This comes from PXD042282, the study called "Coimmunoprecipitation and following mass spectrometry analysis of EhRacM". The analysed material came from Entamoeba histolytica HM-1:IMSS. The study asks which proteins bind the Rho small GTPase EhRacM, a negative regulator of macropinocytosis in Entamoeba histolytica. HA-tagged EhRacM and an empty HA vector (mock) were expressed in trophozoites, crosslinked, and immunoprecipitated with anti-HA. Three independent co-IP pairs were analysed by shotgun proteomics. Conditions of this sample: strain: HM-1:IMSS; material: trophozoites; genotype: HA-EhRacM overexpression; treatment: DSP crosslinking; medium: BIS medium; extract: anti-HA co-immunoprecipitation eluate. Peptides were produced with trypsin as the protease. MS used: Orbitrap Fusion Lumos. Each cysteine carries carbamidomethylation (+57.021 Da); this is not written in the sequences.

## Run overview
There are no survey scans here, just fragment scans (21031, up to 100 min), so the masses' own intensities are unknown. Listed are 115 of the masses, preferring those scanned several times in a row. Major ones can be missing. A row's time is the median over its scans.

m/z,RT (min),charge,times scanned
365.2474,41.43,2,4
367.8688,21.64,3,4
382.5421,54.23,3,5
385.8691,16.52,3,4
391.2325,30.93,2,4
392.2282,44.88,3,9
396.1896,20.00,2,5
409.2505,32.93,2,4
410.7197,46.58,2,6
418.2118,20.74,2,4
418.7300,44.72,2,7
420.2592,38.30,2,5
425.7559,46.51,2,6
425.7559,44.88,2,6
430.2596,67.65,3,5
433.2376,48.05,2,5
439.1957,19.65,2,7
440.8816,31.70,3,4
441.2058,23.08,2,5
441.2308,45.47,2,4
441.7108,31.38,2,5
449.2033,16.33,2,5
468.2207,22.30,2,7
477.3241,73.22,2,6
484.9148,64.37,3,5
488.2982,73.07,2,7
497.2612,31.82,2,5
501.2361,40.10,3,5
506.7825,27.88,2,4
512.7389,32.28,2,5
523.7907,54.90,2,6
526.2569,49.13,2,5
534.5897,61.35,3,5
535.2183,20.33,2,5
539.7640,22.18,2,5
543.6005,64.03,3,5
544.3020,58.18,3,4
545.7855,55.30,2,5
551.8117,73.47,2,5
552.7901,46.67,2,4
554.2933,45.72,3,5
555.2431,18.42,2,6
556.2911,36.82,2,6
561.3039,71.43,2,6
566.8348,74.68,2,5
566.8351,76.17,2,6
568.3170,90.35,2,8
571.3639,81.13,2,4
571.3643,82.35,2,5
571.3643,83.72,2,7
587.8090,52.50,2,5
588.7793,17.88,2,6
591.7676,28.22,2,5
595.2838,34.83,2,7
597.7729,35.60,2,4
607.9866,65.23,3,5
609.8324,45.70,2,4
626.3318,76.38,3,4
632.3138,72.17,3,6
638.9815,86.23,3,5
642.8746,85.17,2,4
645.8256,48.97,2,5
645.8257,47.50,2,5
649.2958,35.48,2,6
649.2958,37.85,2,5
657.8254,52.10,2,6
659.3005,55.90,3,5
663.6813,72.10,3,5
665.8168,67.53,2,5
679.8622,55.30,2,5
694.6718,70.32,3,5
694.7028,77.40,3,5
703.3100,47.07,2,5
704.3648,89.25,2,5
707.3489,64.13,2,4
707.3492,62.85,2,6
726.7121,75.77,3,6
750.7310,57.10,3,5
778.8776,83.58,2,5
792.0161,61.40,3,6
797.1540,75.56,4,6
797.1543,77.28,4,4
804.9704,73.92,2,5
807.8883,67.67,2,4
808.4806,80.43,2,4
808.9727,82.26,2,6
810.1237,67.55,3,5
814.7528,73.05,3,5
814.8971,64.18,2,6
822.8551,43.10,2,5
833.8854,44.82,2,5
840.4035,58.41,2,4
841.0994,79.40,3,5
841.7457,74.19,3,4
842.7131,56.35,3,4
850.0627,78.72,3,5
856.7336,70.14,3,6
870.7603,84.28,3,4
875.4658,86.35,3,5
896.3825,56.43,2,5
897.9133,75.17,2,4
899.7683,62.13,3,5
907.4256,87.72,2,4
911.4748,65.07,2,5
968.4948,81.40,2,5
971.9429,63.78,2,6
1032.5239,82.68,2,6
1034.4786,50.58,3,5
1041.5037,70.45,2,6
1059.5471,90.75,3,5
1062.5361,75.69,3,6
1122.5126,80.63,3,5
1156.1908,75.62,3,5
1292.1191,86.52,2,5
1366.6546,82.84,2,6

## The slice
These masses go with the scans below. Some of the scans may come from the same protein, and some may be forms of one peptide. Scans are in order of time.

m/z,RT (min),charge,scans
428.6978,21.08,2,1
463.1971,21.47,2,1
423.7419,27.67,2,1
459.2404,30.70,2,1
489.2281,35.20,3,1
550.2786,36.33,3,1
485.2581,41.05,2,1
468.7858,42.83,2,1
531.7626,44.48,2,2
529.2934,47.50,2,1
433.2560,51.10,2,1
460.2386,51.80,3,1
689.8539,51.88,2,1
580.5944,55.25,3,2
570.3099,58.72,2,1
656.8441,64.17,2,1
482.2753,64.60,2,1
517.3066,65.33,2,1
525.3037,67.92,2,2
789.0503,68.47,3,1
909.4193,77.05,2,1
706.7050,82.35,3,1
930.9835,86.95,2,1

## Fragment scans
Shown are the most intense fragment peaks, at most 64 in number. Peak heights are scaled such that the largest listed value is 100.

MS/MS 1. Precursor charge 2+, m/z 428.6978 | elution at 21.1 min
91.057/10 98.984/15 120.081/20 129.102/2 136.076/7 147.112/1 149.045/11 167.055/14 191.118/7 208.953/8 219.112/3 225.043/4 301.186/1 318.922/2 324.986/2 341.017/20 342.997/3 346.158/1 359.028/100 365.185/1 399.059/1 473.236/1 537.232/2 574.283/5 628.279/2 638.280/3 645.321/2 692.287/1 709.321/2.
Labelled peaks:
120.081 → immonium F
191.118 → a2
574.283 → y6-CH4SO
638.280 → y6
219.112 → b2
129.102 → y1-H2O
645.321 → y7-CH4SO
537.232 → y5
709.321 → y7
365.185 → y3
301.186 → y3-CH4SO
147.112 → y1
692.287 → y7-NH3
346.158 → y7-H2O²⁺
473.236 → y5-CH4SO
Top candidate: FATGDAM(ox)K, high
From: Sulfate adenylyltransferase (AS, O76156)

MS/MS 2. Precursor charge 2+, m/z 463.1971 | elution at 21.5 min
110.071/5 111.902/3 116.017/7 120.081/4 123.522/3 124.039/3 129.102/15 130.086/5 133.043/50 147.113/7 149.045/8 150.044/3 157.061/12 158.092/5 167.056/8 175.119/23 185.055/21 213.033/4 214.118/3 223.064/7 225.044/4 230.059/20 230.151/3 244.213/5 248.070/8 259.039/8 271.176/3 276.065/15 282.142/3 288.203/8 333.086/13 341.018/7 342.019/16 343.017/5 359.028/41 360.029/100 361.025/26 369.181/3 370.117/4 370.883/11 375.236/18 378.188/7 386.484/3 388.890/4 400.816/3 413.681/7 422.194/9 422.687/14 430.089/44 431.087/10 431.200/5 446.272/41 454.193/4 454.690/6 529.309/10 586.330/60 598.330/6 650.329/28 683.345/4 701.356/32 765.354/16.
Labelled peaks:
586.330 → y6-CH4SO
133.043 → a1
446.272 → y4
701.356 → y7-CH4SO
650.329 → y6
175.119 → y1
375.236 → y3
765.354 → y7
276.065 → b2
333.086 → b3
529.309 → y5-CH4SO
288.203 → y2
248.070 → a2
158.092 → y1-NH3
431.200 → precursor-CH4SO²⁺
454.193 → precursor-H2O²⁺
271.176 → y2-NH3
Top candidate: CDGM(ox)ASLR, high
From: Sulfate adenylyltransferase (AS, O76156)

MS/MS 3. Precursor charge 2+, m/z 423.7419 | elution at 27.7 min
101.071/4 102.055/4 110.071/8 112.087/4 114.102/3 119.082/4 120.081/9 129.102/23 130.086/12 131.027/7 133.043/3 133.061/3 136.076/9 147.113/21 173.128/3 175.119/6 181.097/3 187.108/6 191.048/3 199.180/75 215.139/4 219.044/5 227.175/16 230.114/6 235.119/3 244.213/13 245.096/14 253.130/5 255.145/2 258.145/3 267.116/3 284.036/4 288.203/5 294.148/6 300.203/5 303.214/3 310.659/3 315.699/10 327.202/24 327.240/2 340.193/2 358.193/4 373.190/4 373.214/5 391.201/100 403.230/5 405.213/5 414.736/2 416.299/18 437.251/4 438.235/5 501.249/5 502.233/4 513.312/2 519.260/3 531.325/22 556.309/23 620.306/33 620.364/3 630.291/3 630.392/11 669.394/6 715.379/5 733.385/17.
Labelled peaks:
391.201 → y3
199.180 → a2
620.306 → y5
327.202 → y3-CH4SO
556.309 → y5-CH4SO
129.102 → y1-H2O
147.113 → y1
733.385 → y6
227.175 → b2
245.096 → int PM(ox)
130.086 → y1-NH3
669.394 → y6-CH4SO
294.148 → y2
230.114 → int TQ
715.379 → y6-H2O
501.249 → y4-H2O
215.139 → int LT
101.071 → immonium Q
373.190 → y3-H2O
502.233 → y4-NH3
358.193 → y6-H2O²⁺
519.260 → y4
310.659 → y5²⁺
414.736 → precursor-H2O²⁺
Top candidate: LLTQPM(ox)K, high
From: Sulfate adenylyltransferase (AS, O76156)

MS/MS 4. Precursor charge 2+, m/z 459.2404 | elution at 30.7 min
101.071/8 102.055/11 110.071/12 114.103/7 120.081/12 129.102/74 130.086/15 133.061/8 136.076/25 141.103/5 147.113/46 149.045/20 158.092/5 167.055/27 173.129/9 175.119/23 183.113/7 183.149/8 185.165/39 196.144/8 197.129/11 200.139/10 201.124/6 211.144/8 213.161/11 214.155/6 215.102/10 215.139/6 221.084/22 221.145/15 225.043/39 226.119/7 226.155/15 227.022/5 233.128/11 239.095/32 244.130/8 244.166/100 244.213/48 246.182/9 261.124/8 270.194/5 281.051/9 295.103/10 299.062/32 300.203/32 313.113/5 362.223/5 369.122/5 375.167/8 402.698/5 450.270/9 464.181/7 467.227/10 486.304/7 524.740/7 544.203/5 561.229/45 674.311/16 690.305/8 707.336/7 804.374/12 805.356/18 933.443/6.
Labelled peaks:
244.166 → y2
129.102 → y1-H2O
147.113 → y1
561.229 → int PYNAD
136.076 → immonium Y
674.311 → b6
130.086 → y1-NH3
226.155 → y2-H2O
183.149 → a2
690.305 → y6-NH3
375.167 → int PYN
211.144 → b2
464.181 → int YNAD
707.336 → y6
402.698 → y7²⁺
Top candidate: IPYNADPK, fairly high
From: Sulfate adenylyltransferase (AS, O76156)

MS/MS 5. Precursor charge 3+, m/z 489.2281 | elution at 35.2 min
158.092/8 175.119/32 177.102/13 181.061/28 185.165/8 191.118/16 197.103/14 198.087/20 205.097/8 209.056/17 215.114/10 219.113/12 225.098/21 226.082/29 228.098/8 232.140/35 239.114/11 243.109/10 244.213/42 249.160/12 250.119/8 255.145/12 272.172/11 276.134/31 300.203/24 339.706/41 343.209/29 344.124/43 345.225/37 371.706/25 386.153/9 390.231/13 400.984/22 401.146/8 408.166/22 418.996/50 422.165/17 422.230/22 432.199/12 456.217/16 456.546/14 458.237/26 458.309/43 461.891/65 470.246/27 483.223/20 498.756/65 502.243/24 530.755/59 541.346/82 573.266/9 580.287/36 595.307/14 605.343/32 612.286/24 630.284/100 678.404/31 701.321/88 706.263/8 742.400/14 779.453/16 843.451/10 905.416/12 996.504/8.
Labelled peaks:
541.346 → y5-CH4SO
498.756 → y9-CH4SO²⁺
530.755 → y9²⁺
458.309 → y4
339.706 → y6-CH4SO²⁺
345.225 → y3
580.287 → y10-CH4SO²⁺
232.140 → y2
175.119 → y1
605.343 → y5
678.404 → y6-CH4SO
226.082 → b2-NH3
470.246 → y8-CH4SO²⁺
371.706 → y6²⁺
502.243 → y8²⁺
612.286 → y10²⁺
422.230 → y7²⁺
225.098 → b2-H2O
483.223 → precursor-H2O³⁺
422.165 → b7-H2O²⁺
779.453 → y7-CH4SO
742.400 → y6
390.231 → y7-CH4SO²⁺
843.451 → y7
215.114 → a2
243.109 → b2
706.263 → b6-H2O
158.092 → y1-NH3
996.504 → y9-CH4SO
Top candidate: QNYGCTHM(ox)IIGR, high
From: Sulfate adenylyltransferase (AS, O76156)

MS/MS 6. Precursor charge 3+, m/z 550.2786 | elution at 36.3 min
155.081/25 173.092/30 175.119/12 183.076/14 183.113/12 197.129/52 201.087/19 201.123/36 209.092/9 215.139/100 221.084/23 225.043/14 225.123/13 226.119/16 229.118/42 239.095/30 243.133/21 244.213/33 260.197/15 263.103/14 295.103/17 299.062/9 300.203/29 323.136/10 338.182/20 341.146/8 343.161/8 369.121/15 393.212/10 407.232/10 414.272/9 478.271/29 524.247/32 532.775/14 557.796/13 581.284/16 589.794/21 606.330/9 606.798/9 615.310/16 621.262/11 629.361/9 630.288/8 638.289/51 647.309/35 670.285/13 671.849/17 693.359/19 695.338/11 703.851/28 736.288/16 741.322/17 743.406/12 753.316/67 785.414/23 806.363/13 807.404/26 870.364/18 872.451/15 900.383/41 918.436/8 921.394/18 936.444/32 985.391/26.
Labelled peaks:
215.139 → a2
647.309 → y11²⁺
936.444 → y8
478.271 → y4
703.851 → y12²⁺
807.404 → y7
589.794 → y10²⁺
243.133 → b2
338.182 → y6-H2O²⁺
693.359 → y6
671.849 → y12-CH4SO²⁺
615.310 → y11-CH4SO²⁺
581.284 → y10-NH3²⁺
260.197 → y2
872.451 → y8-CH4SO
532.775 → y9²⁺
557.796 → y10-CH4SO²⁺
225.123 → b2-H2O
743.406 → y7-CH4SO
695.338 → y12-NH3²⁺
407.232 → y3
629.361 → y6-CH4SO
414.272 → y4-CH4SO
606.330 → y5
918.436 → y8-H2O
343.161 → int LDN
Top candidate: ELLDNKENSQAM(ox)IK, high
From: Ral GTPase-activating protein subunit alpha/beta N-terminal domain-containing protein (EHI_140360, C4M484)
Likely interfering peptide: EAFDNGEYR [z=2] - y1 175.119, b2 201.087, y4 524.247, y5 638.289, y6 753.316, y7 900.383

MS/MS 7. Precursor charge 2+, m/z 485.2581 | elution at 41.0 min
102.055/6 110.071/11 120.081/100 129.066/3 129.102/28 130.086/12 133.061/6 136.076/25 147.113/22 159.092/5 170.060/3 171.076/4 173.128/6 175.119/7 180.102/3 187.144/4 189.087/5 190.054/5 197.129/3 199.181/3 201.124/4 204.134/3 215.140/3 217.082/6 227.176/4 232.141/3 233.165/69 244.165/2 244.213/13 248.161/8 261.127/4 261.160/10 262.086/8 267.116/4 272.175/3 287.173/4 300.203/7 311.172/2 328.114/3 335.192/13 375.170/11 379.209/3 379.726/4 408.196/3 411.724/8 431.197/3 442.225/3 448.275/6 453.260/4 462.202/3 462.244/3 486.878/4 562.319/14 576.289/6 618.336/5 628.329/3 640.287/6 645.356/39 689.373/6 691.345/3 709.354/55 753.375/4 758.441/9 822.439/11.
Labelled peaks:
120.081 → immonium F
233.165 → a2
709.354 → y6
645.356 → y6-CH4SO
129.102 → y1-H2O
147.113 → y1
562.319 → y5
335.192 → y3
130.086 → y1-NH3
822.439 → y7
375.170 → int IM(ox)N
261.160 → b2
758.441 → y7-CH4SO
248.161 → y2
262.086 → int M(ox)N
411.724 → y7²⁺
173.128 → int LS-CO
448.275 → y4
189.087 → int ST
171.076 → int ST-H2O
201.124 → int LS
379.726 → y7-CH4SO²⁺
453.260 → precursor-CH4SO²⁺
261.127 → int IM(ox)
691.345 → y6-H2O
462.202 → int M(ox)NLS
408.196 → b3
Top candidate: FIM(ox)NLSTK, high
From: Ral GTPase-activating protein subunit alpha/beta N-terminal domain-containing protein (EHI_140360, C4M484)

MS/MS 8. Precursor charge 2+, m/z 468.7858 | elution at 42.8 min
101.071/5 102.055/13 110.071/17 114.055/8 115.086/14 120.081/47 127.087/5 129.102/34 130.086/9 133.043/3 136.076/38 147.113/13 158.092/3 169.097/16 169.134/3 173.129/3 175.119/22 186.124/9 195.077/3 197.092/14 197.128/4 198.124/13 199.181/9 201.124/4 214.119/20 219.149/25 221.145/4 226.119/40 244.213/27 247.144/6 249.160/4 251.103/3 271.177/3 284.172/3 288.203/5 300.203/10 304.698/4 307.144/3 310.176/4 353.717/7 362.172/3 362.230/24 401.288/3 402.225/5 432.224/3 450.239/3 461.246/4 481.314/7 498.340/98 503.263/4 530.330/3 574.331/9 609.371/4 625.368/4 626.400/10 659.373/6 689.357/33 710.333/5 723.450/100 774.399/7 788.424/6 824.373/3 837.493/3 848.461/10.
Labelled peaks:
723.450 → y6
498.340 → y4
362.230 → y6²⁺
175.119 → y1
214.119 → b2
197.092 → b2-NH3
626.400 → y5
186.124 → a2
353.717 → y6-NH3²⁺
481.314 → y4-NH3
288.203 → y2
101.071 → immonium Q
609.371 → y5-NH3
837.493 → y7
158.092 → y1-NH3
401.288 → y3
271.177 → y2-NH3
Top candidate: VNPQPLLR, high
From: Ral GTPase-activating protein subunit alpha/beta N-terminal domain-containing protein (EHI_140360, C4M484)

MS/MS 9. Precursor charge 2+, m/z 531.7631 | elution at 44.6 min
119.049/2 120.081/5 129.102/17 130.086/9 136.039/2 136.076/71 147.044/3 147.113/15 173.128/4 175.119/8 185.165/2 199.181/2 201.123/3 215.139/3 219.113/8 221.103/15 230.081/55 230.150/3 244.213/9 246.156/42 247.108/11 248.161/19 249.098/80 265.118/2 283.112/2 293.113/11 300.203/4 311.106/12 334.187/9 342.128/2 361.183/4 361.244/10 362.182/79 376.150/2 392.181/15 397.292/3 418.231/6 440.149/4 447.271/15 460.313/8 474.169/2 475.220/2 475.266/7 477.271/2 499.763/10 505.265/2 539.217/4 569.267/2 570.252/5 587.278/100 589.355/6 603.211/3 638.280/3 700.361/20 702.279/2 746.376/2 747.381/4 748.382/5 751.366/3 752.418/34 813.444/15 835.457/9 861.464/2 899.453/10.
Labelled peaks:
136.076 → immonium Y
752.418 → y6
248.161 → y2
129.102 → y1-H2O
147.113 → y1
392.181 → int YEV
311.106 → b2
247.108 → b2-CH4SO
361.244 → y3
899.453 → y7
499.763 → precursor-CH4SO²⁺
835.457 → y7-CH4SO
130.086 → y1-NH3
460.313 → y4
589.355 → y5
539.217 → b4-CH4SO
440.149 → int M(ox)YE
230.150 → y2-H2O
751.366 → b6-CH4SO
638.280 → b5-CH4SO
603.211 → b4
505.265 → int YEVI
702.279 → b5
283.112 → a2
474.169 → b3
Top candidate: YM(ox)YEVITK, high
From: Ral GTPase-activating protein subunit alpha/beta N-terminal domain-containing protein (EHI_140360, C4M484)

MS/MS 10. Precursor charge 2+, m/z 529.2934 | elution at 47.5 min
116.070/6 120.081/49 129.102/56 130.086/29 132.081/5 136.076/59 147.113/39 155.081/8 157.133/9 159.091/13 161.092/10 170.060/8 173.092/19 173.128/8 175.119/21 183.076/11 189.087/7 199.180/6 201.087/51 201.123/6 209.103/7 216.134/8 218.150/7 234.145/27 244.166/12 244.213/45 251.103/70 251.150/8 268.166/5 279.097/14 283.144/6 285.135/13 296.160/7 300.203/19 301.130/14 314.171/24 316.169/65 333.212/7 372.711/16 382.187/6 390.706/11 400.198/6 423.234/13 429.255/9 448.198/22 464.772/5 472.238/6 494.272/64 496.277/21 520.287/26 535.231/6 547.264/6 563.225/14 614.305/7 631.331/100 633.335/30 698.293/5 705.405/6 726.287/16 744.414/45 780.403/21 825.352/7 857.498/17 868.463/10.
Labelled peaks:
631.331 → y5
316.169 → y5²⁺
494.272 → y4
201.087 → b2
120.081 → immonium F
744.414 → y6
520.287 → precursor-H2O²⁺
314.171 → b3
175.119 → y1
173.092 → a2
857.498 → y7
372.711 → y6²⁺
423.234 → y3
183.076 → b2-H2O
429.255 → y7²⁺
251.150 → int LH
614.305 → y5-NH3
296.160 → b3-H2O
209.103 → int HA
464.772 → y8²⁺
Top candidate: EALLHATFR, high
From: Sulfate adenylyltransferase (AS, O76156)
Likely interfering peptide: DYFHYVSK [z=2] - y1 147.113, y2 234.145, b2 279.097, y3 333.212, y4 496.277, b4 563.225, y5 633.335, b5 726.287, y6 780.403, b6 825.352

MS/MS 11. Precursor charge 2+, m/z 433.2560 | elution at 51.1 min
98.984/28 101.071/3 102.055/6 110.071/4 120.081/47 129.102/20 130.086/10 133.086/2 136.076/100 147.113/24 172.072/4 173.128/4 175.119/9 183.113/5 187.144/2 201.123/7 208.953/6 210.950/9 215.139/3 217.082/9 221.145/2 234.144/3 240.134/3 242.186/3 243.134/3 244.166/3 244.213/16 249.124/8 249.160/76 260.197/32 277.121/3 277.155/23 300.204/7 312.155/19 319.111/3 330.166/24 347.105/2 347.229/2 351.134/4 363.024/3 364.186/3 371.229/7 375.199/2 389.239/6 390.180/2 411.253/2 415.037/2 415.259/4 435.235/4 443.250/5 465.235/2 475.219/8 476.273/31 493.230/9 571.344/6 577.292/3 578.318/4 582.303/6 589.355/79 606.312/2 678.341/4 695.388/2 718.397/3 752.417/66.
Labelled peaks:
136.076 → immonium Y
589.355 → y5
249.160 → a2
752.417 → y6
260.197 → y2
476.273 → y4
147.113 → y1
330.166 → int LSE
277.155 → b2
129.102 → y1-H2O
312.155 → int LSE-H2O
130.086 → y1-NH3
493.230 → int YLSE
217.082 → int SE
371.229 → y3-H2O
201.123 → int LS
102.055 → immonium E
571.344 → y5-H2O
389.239 → y3
443.250 → int LSEI
183.113 → int LS-H2O
578.318 → a5
173.128 → int LS-CO
215.139 → int EI-CO
364.186 → int YLS
242.186 → y2-H2O
243.134 → int EI
606.312 → b5
Top candidate: IYLSEIK, high
From: Ral GTPase-activating protein subunit alpha/beta N-terminal domain-containing protein (EHI_140360, C4M484)

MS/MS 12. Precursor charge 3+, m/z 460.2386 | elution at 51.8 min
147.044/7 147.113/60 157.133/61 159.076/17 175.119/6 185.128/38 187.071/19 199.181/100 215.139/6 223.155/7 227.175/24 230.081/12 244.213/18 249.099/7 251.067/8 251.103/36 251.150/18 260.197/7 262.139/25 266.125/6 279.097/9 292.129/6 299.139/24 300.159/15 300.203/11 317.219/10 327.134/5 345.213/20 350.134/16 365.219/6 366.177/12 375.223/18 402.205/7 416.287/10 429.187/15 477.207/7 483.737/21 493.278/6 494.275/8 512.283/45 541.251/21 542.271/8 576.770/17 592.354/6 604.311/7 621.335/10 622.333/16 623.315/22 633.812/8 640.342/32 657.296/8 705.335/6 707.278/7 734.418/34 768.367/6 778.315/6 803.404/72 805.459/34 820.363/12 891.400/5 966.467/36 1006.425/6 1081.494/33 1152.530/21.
Labelled peaks:
199.181 → a2
803.404 → y6
157.133 → int LA-CO
147.113 → y1
512.283 → y4
185.128 → int LA
966.467 → y7
251.103 → int DY-CO
1081.494 → y8
640.342 → y5
262.139 → y2
299.139 → int YY-CO
227.175 → b2
623.315 → y5-NH3
541.251 → y8²⁺
1152.530 → y9
483.737 → y7²⁺
187.071 → int AD
251.150 → int HL
375.223 → y3
576.770 → y9²⁺
159.076 → int AD-CO
622.333 → y5-H2O
350.134 → int ADY
429.187 → int YQH
366.177 → int HLD
279.097 → int DY
542.271 → int YQHL
494.275 → y4-H2O
223.155 → int HL-CO
402.205 → y6²⁺
266.125 → int QH
292.129 → int YQ
327.134 → int YY
Top candidate: ILADYYQHLDK, high
From: Sulfate adenylyltransferase (AS, O76156)

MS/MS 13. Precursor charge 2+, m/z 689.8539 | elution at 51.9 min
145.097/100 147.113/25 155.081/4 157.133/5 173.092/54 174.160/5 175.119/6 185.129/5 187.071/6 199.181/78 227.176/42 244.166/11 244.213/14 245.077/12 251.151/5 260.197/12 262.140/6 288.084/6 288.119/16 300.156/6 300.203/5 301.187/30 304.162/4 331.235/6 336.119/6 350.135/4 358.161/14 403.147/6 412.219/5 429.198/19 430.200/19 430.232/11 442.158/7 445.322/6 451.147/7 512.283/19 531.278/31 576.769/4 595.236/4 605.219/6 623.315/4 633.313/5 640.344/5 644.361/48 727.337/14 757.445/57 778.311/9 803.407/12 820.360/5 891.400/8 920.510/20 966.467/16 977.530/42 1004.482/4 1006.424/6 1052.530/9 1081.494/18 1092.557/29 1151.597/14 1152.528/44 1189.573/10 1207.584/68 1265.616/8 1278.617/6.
The same neutral mass as scan 12, at another charge and at about the same time. The peaks in common include scan 12's y2, y4, y5, y6, y7, y8, y9 and y9²⁺.
Labelled peaks:
199.181 → a2
1152.528 → y9
227.176 → b2
147.113 → y1
512.283 → y4
1081.494 → y8
966.467 → y7
803.407 → y6
1265.616 → y10
442.158 → int DYY
262.140 → y2
300.156 → int LAD
640.344 → y5
633.313 → y10²⁺
623.315 → y5-NH3
576.769 → y9²⁺
1004.482 → b8
350.135 → int ADY
Top candidate: ILADYYQHLDK, high
From: Sulfate adenylyltransferase (AS, O76156)
Likely interfering peptide: TADDGYILTEGPK [z=2] - b2 173.092, y2 244.166, b3 288.119, y3 301.187, b4 403.147, y4 430.232, y5 531.278, y6 644.361, y7 757.445, y8 920.510, y9 977.530, y10 1092.557, y11 1207.584, y12 1278.617

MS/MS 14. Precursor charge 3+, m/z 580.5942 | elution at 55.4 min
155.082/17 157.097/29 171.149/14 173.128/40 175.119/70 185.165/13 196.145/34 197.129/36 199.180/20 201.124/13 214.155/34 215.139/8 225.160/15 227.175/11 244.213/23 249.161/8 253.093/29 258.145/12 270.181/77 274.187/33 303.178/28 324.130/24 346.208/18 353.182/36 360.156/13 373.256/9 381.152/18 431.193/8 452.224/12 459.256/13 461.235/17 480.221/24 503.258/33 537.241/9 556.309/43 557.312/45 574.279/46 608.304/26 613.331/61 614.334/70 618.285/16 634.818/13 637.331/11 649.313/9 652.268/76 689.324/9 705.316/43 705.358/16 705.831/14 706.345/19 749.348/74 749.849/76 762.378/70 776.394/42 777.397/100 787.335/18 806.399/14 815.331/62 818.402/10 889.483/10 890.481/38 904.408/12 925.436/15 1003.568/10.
Labelled peaks:
652.268 → b7
762.378 → y7
815.331 → b8
353.182 → y6²⁺
253.093 → b2
608.304 → y5
480.221 → b5
324.130 → b3
346.208 → y3
381.152 → b4
787.335 → a8
461.235 → y4
705.358 → y6
925.436 → y8
360.156 → int PFD
452.224 → a5
258.145 → y2-NH3
537.241 → b6
431.193 → int PFDA
Top candidate: DHAGVGDYYGPFDAQK, high
From: Sulfate adenylyltransferase (AS, O76156)

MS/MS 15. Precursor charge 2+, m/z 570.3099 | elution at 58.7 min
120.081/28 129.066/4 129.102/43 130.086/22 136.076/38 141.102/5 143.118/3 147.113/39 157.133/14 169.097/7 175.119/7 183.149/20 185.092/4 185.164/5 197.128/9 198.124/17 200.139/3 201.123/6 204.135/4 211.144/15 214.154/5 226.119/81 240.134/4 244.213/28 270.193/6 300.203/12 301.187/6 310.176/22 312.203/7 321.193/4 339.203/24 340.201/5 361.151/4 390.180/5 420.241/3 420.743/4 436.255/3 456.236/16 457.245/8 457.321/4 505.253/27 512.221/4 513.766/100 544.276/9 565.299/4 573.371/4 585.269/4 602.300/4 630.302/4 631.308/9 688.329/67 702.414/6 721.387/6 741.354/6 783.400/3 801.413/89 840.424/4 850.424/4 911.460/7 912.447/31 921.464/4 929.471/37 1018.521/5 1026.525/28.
Labelled peaks:
513.766 → y9²⁺
801.413 → y7
226.119 → int PQ
688.329 → y6
129.102 → y1-H2O
147.113 → y1
136.076 → immonium Y
929.471 → y8
912.447 → y8-NH3
120.081 → immonium F
1026.525 → y9
505.253 → y9-NH3²⁺
339.203 → b3
310.176 → y2
130.086 → y1-NH3
183.149 → a2
198.124 → int PQ-CO
456.236 → y8-H2O²⁺
211.144 → b2
544.276 → y4
631.308 → y5
457.245 → y3
911.460 → y8-H2O
321.193 → b3-H2O
783.400 → y7-H2O
Top candidate: IPQIGSSFYK, high
From: Ral GTPase-activating protein subunit alpha/beta N-terminal domain-containing protein (EHI_140360, C4M484)

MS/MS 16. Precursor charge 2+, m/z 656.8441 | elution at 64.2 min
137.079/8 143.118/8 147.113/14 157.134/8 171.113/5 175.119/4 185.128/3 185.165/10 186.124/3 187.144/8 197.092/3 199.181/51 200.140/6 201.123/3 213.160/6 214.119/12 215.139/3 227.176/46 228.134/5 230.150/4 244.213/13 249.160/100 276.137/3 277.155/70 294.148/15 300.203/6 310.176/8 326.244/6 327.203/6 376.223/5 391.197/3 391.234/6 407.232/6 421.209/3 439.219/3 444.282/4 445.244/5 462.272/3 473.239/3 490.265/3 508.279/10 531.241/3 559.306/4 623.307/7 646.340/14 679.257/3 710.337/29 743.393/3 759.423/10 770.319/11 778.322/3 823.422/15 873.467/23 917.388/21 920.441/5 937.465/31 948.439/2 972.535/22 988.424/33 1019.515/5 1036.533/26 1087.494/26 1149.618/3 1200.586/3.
Labelled peaks:
249.160 → a2
277.155 → b2
937.465 → y8
710.337 → y6
1036.533 → y9
873.467 → y8-CH4SO
972.535 → y9-CH4SO
823.422 → y7
294.148 → y2
147.113 → y1
646.340 → y6-CH4SO
214.119 → int VN
185.165 → int LV-CO
508.279 → y4
759.423 → y7-CH4SO
187.144 → int TL-CO
623.307 → y5
327.203 → int LVN
213.160 → int LV
407.232 → y3
200.140 → int NL-CO
920.441 → y8-NH3
228.134 → int NL
376.223 → b3
1019.515 → y9-NH3
444.282 → y4-CH4SO
559.306 → y5-CH4SO
230.150 → y2-CH4SO
490.265 → b4
186.124 → int VN-CO
201.123 → int LS
276.137 → y2-H2O
215.139 → int TL
462.272 → a4
473.239 → b4-NH3
1149.618 → y10
Top candidate: YLVNLSDTLM(ox)K, high
From: Ral GTPase-activating protein subunit alpha/beta N-terminal domain-containing protein (EHI_140360, C4M484)

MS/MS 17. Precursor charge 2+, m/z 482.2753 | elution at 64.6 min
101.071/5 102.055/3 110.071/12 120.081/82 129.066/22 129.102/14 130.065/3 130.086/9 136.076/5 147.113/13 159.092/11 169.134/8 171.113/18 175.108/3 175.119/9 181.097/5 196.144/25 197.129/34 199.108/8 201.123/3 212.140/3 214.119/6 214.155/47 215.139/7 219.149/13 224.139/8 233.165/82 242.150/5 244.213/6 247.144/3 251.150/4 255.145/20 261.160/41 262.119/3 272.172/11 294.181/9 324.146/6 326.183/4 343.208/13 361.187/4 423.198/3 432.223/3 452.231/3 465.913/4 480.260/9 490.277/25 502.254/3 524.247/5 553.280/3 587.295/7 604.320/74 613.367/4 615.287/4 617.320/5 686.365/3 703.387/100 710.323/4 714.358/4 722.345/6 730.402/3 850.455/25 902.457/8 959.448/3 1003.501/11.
Labelled peaks:
703.387 → y6
233.165 → a2
120.081 → immonium F
604.320 → y5
261.160 → b2
850.455 → y7
490.277 → y4
255.145 → y2-NH3
219.149 → int FV-CO
343.208 → y3
272.172 → y2
175.119 → y1
587.295 → y5-NH3
214.119 → int VN
361.187 → int FVN
326.183 → y3-NH3
247.144 → int FV
686.365 → y6-NH3
432.223 → int VNFA
262.119 → int NF
Top candidate: LFVNFAPR, high
From: Ral GTPase-activating protein subunit alpha/beta N-terminal domain-containing protein (EHI_140360, C4M484)

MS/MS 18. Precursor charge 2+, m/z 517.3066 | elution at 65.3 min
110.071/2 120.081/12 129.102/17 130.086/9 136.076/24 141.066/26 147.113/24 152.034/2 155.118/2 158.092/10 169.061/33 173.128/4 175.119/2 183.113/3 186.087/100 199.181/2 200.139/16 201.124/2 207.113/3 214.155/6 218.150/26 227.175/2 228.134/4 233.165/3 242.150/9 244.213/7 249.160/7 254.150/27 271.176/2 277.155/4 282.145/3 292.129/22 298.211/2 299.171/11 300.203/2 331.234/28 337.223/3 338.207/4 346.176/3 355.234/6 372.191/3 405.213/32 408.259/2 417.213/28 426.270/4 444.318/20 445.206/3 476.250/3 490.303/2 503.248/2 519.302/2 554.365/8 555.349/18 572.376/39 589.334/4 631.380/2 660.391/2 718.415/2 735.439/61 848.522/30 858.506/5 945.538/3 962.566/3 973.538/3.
Labelled peaks:
186.087 → b2
735.439 → y6
572.376 → y5
169.061 → b2-NH3
405.213 → int LYQ
848.522 → y7
331.234 → y3
218.150 → y2
136.076 → immonium Y
147.113 → y1
292.129 → int YQ
444.318 → y4
555.349 → y5-NH3
129.102 → y1-H2O
200.139 → y2-H2O
299.171 → b3
158.092 → a2
130.086 → y1-NH3
242.150 → int QI
249.160 → int LY-CO
214.155 → int QI-CO
355.234 → int QIL
426.270 → int QILA
228.134 → int NL
277.155 → int LY
282.145 → b3-NH3
945.538 → y8-NH3
445.206 → b4-NH3
962.566 → y8
227.175 → int IL
201.124 → y2-NH3
298.211 → int ILA
199.181 → int IL-CO
271.176 → a3
718.415 → y6-NH3
Top candidate: ANLYQILAK, high
From: Ral GTPase-activating protein subunit alpha/beta N-terminal domain-containing protein (EHI_140360, C4M484)

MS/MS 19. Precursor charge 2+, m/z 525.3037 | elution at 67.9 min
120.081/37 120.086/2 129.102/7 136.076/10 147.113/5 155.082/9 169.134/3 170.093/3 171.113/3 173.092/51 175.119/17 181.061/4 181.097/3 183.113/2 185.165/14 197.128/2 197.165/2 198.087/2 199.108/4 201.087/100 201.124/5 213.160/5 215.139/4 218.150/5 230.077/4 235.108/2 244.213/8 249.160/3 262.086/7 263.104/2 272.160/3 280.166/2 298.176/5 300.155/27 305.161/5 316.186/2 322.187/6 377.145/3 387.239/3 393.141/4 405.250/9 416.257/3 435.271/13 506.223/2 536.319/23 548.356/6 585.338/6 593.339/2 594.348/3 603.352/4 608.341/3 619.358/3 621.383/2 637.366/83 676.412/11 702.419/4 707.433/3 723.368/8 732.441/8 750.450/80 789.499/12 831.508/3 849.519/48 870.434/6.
Labelled peaks:
201.087 → b2
637.366 → y5
750.450 → y6
173.092 → a2
849.519 → y7
120.081 → immonium F
300.155 → b3
536.319 → y4
175.119 → y1
185.165 → int VL-CO
435.271 → y3
732.441 → y6-H2O
322.187 → y2
213.160 → int VL
305.161 → y2-NH3
298.176 → int LTT-H2O
215.139 → int LT
416.257 → y7-H2O²⁺
831.508 → y7-H2O
619.358 → y5-H2O
272.160 → a3
316.186 → int LTT
197.128 → int LT-H2O
Top candidate: AEVLTTIFR, high
From: Ral GTPase-activating protein subunit alpha/beta N-terminal domain-containing protein (EHI_140360, C4M484)

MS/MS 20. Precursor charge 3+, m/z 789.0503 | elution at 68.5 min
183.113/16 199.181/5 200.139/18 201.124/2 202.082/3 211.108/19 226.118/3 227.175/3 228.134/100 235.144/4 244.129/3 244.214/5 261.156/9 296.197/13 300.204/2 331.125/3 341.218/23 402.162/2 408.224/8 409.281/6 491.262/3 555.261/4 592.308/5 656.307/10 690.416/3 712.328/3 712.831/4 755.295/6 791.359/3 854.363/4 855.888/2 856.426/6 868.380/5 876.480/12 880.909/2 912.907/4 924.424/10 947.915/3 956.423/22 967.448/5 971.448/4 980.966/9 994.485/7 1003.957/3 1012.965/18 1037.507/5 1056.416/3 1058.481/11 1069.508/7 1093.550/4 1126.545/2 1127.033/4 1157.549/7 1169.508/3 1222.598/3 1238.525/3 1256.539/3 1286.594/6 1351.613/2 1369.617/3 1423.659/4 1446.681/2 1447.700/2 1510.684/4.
Labelled peaks:
228.134 → b2
341.218 → b3
956.423 → y17²⁺
211.108 → b2-NH3
1012.965 → y18²⁺
200.139 → a2
183.113 → int LS-H2O
1058.481 → y9
924.424 → y17-CH4SO²⁺
656.307 → y5
261.156 → y2
980.966 → y18-CH4SO²⁺
408.224 → y3
1069.508 → y19²⁺
1157.549 → y10
994.485 → y9-CH4SO
856.426 → y7
1286.594 → y11
199.181 → int IL-CO
1037.507 → y19-CH4SO²⁺
592.308 → y5-CH4SO
912.907 → y16²⁺
971.448 → y8
1423.659 → y12
1510.684 → y13
712.831 → y12²⁺ iso1
1093.550 → y10-CH4SO
555.261 → y4
491.262 → y4-CH4SO
1222.598 → y11-CH4SO
1003.957 → y18-H2O²⁺
202.082 → int SN
947.915 → y17-NH3²⁺
227.175 → int IL
331.125 → int SNE
791.359 → y14²⁺
244.129 → y2-NH3
712.328 → y12²⁺
855.888 → y15²⁺
1446.681 → y13-CH4SO
201.124 → int LS
880.909 → y16-CH4SO²⁺
402.162 → int SNEA
Top candidate: LNILSNEASHEVSDSITM(ox)FNK, high
From: Ral GTPase-activating protein subunit alpha/beta N-terminal domain-containing protein (EHI_140360, C4M484)

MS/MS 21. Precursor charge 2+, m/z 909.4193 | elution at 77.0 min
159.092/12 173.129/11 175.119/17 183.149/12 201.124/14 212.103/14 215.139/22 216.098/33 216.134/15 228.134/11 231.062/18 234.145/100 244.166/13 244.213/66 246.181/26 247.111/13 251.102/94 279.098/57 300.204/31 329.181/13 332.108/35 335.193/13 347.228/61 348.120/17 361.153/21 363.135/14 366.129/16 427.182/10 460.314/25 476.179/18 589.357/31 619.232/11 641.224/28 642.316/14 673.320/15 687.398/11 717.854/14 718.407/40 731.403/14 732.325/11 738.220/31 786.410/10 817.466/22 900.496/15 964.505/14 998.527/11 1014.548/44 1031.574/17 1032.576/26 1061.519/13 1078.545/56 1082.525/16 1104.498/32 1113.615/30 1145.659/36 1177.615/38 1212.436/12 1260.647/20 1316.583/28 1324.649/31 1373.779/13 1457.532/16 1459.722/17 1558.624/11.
Labelled peaks:
234.145 → y2
251.102 → a2
347.228 → y3
279.098 → b2
1078.545 → y9
1014.548 → y9-CH4SO
1177.615 → y10
216.098 → int SQ
1324.649 → y11
589.357 → y5
1113.615 → y10-CH4SO
641.224 → b5
460.314 → y4
817.466 → y7
361.153 → int M(ox)VN
1260.647 → y11-CH4SO
476.179 → b4-H2O
348.120 → b3-H2O
366.129 → b3
216.134 → y2-H2O
201.124 → int LS
964.505 → y8
717.854 → y12-H2O²⁺
363.135 → int SQM(ox)
1061.519 → y9-NH3
247.111 → int M(ox)V
173.129 → int LS-CO
Top candidate: DYSQM(ox)VNM(ox)VEEILSK, high
From: Ral GTPase-activating protein subunit alpha/beta N-terminal domain-containing protein (EHI_140360, C4M484)

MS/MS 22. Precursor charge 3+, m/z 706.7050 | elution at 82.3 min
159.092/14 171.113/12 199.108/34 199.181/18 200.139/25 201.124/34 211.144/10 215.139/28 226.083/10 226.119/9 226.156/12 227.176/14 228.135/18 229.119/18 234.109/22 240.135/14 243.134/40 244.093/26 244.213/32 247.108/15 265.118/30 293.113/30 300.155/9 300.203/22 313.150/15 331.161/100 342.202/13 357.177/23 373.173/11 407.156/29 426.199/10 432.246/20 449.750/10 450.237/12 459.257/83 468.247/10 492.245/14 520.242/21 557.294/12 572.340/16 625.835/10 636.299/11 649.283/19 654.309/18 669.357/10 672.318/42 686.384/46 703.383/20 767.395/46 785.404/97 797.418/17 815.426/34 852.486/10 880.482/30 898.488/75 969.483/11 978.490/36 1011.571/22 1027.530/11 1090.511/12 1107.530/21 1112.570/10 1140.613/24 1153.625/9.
Labelled peaks:
331.161 → y3
785.404 → b7
459.257 → y4
898.488 → b8
686.384 → y6
767.395 → b7-H2O
672.318 → b6
243.134 → int LE
978.490 → y8
815.426 → y7
201.124 → int LD-CO
199.108 → int PT
293.113 → int EY
265.118 → int EY-CO
880.482 → b8-H2O
407.156 → int YEN
215.139 → int LE-CO
244.093 → int EN
200.139 → int NI-CO
1140.613 → b10
357.177 → int ENI
234.109 → y2
1011.571 → b9
1107.530 → y9
520.242 → int YENI
229.119 → int LD
654.309 → b6-H2O
228.135 → int NI
199.181 → int IL-CO
797.418 → y7-H2O
572.340 → y5
313.150 → y3-H2O
227.176 → int IL
240.135 → b2-H2O
342.202 → int LDI
1090.511 → y9-NH3
557.294 → b5
171.113 → int PT-CO
226.156 → int KP
373.173 → b3
449.750 → b8²⁺
669.357 → y6-NH3
426.199 → b4-H2O
226.083 → int EN-H2O
300.155 → int DAL
Top candidate: EKDALDILLEYENIKPTN, high
From: Uncharacterized protein (EHI_015360, C4M0X4)

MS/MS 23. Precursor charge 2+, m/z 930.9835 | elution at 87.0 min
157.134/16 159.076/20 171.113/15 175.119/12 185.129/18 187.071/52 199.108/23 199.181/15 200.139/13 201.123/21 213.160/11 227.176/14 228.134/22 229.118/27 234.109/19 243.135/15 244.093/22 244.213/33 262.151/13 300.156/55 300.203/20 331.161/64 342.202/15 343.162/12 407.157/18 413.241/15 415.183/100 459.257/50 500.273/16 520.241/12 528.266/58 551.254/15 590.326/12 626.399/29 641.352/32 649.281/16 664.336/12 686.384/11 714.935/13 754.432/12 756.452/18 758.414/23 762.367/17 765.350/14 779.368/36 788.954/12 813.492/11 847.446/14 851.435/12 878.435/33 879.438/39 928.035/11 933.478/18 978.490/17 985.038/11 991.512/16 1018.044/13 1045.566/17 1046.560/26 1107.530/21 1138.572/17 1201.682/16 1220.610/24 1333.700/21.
Against scan 22, the neutral mass is about 257.14 Da lighter. The peaks in common include that scan's y2, y3, y4, y6, y8 and y9. Shifted by that mass: that scan's b5 to 300.156 (b3 here), b6 to 415.183 (b4 here), b7 to 528.266 (b5 here), b8 to 641.352 (b6 here), b9 to 754.432 (b7 here).
Labelled peaks:
415.183 → b4
331.161 → y3
528.266 → b5
300.156 → b3
187.071 → b2
459.257 → y4
641.352 → b6
229.118 → int LD
1220.610 → y10
199.108 → int PT
228.134 → int NI
244.093 → int EN
201.123 → int LD-CO
1333.700 → y11
1107.530 → y9
159.076 → a2
234.109 → y2
407.157 → int YEN
185.129 → int AL
978.490 → y8
500.273 → a5
157.134 → int AL-CO
413.241 → int ALDI
243.135 → int LE
171.113 → int PT-CO
342.202 → int LDI
199.181 → int IL-CO
227.176 → int IL
200.139 → int NI-CO
520.241 → int YENI
754.432 → b7
686.384 → y6
Top candidate: DALDILLEYENIKPTN, high
From: Uncharacterized protein (EHI_015360, C4M0X4)

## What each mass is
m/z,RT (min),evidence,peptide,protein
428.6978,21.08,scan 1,FATGDAM(ox)K,AS
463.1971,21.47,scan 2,CDGM(ox)ASLR,AS
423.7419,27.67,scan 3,LLTQPM(ox)K,AS
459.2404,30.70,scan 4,IPYNADPK,AS
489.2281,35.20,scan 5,QNYGCTHM(ox)IIGR,AS
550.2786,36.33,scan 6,ELLDNKENSQAM(ox)IK,Ral GTPase-activating protein subunit alpha/beta N-terminal domain-containing protein (C4M484)
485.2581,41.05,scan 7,FIM(ox)NLSTK,Ral GTPase-activating protein subunit alpha/beta N-terminal domain-containing protein (C4M484)
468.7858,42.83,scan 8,VNPQPLLR,Ral GTPase-activating protein subunit alpha/beta N-terminal domain-containing protein (C4M484)
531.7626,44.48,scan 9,YM(ox)YEVITK,Ral GTPase-activating protein subunit alpha/beta N-terminal domain-containing protein (C4M484)
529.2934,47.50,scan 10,EALLHATFR,AS
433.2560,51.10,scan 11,IYLSEIK,Ral GTPase-activating protein subunit alpha/beta N-terminal domain-containing protein (C4M484)
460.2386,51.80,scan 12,ILADYYQHLDK,AS
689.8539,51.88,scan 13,ILADYYQHLDK,AS
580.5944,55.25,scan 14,DHAGVGDYYGPFDAQK,AS
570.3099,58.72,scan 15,IPQIGSSFYK,Ral GTPase-activating protein subunit alpha/beta N-terminal domain-containing protein (C4M484)
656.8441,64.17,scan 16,YLVNLSDTLM(ox)K,Ral GTPase-activating protein subunit alpha/beta N-terminal domain-containing protein (C4M484)
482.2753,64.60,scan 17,LFVNFAPR,Ral GTPase-activating protein subunit alpha/beta N-terminal domain-containing protein (C4M484)
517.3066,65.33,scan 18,ANLYQILAK,Ral GTPase-activating protein subunit alpha/beta N-terminal domain-containing protein (C4M484)
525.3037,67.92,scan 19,AEVLTTIFR,Ral GTPase-activating protein subunit alpha/beta N-terminal domain-containing protein (C4M484)
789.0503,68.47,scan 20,LNILSNEASHEVSDSITM(ox)FNK,Ral GTPase-activating protein subunit alpha/beta N-terminal domain-containing protein (C4M484)
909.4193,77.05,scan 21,DYSQM(ox)VNM(ox)VEEILSK,Ral GTPase-activating protein subunit alpha/beta N-terminal domain-containing protein (C4M484)
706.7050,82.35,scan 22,EKDALDILLEYENIKPTN,Uncharacterized protein (C4M0X4)
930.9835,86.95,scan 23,DALDILLEYENIKPTN,Uncharacterized protein (C4M0X4)

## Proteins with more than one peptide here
- Scans 1, 2, 3, 4, 5, 10, 12, 13 and 14: 8 peptides of Sulfate adenylyltransferase (AS, O76156). These scans cover residues 282-318, 323-330, 333-339, 349-356, 395-405 and 416-423 of its 423 residues.
- Scans 6, 7, 8, 9, 11, 15, 16, 17, 18, 19, 20 and 21: 12 peptides of Ral GTPase-activating protein subunit alpha/beta N-terminal domain-containing protein (EHI_140360, C4M484). These scans cover residues 30-52, 272-279, 363-370, 423-447, 470-484, 504-510, 538-547, 562-572 and 624-644 of its 1092 residues.
- Scans 22 and 23: 2 peptides of Uncharacterized protein (EHI_015360, C4M0X4). These scans cover residues 464-481 of its 481 residues.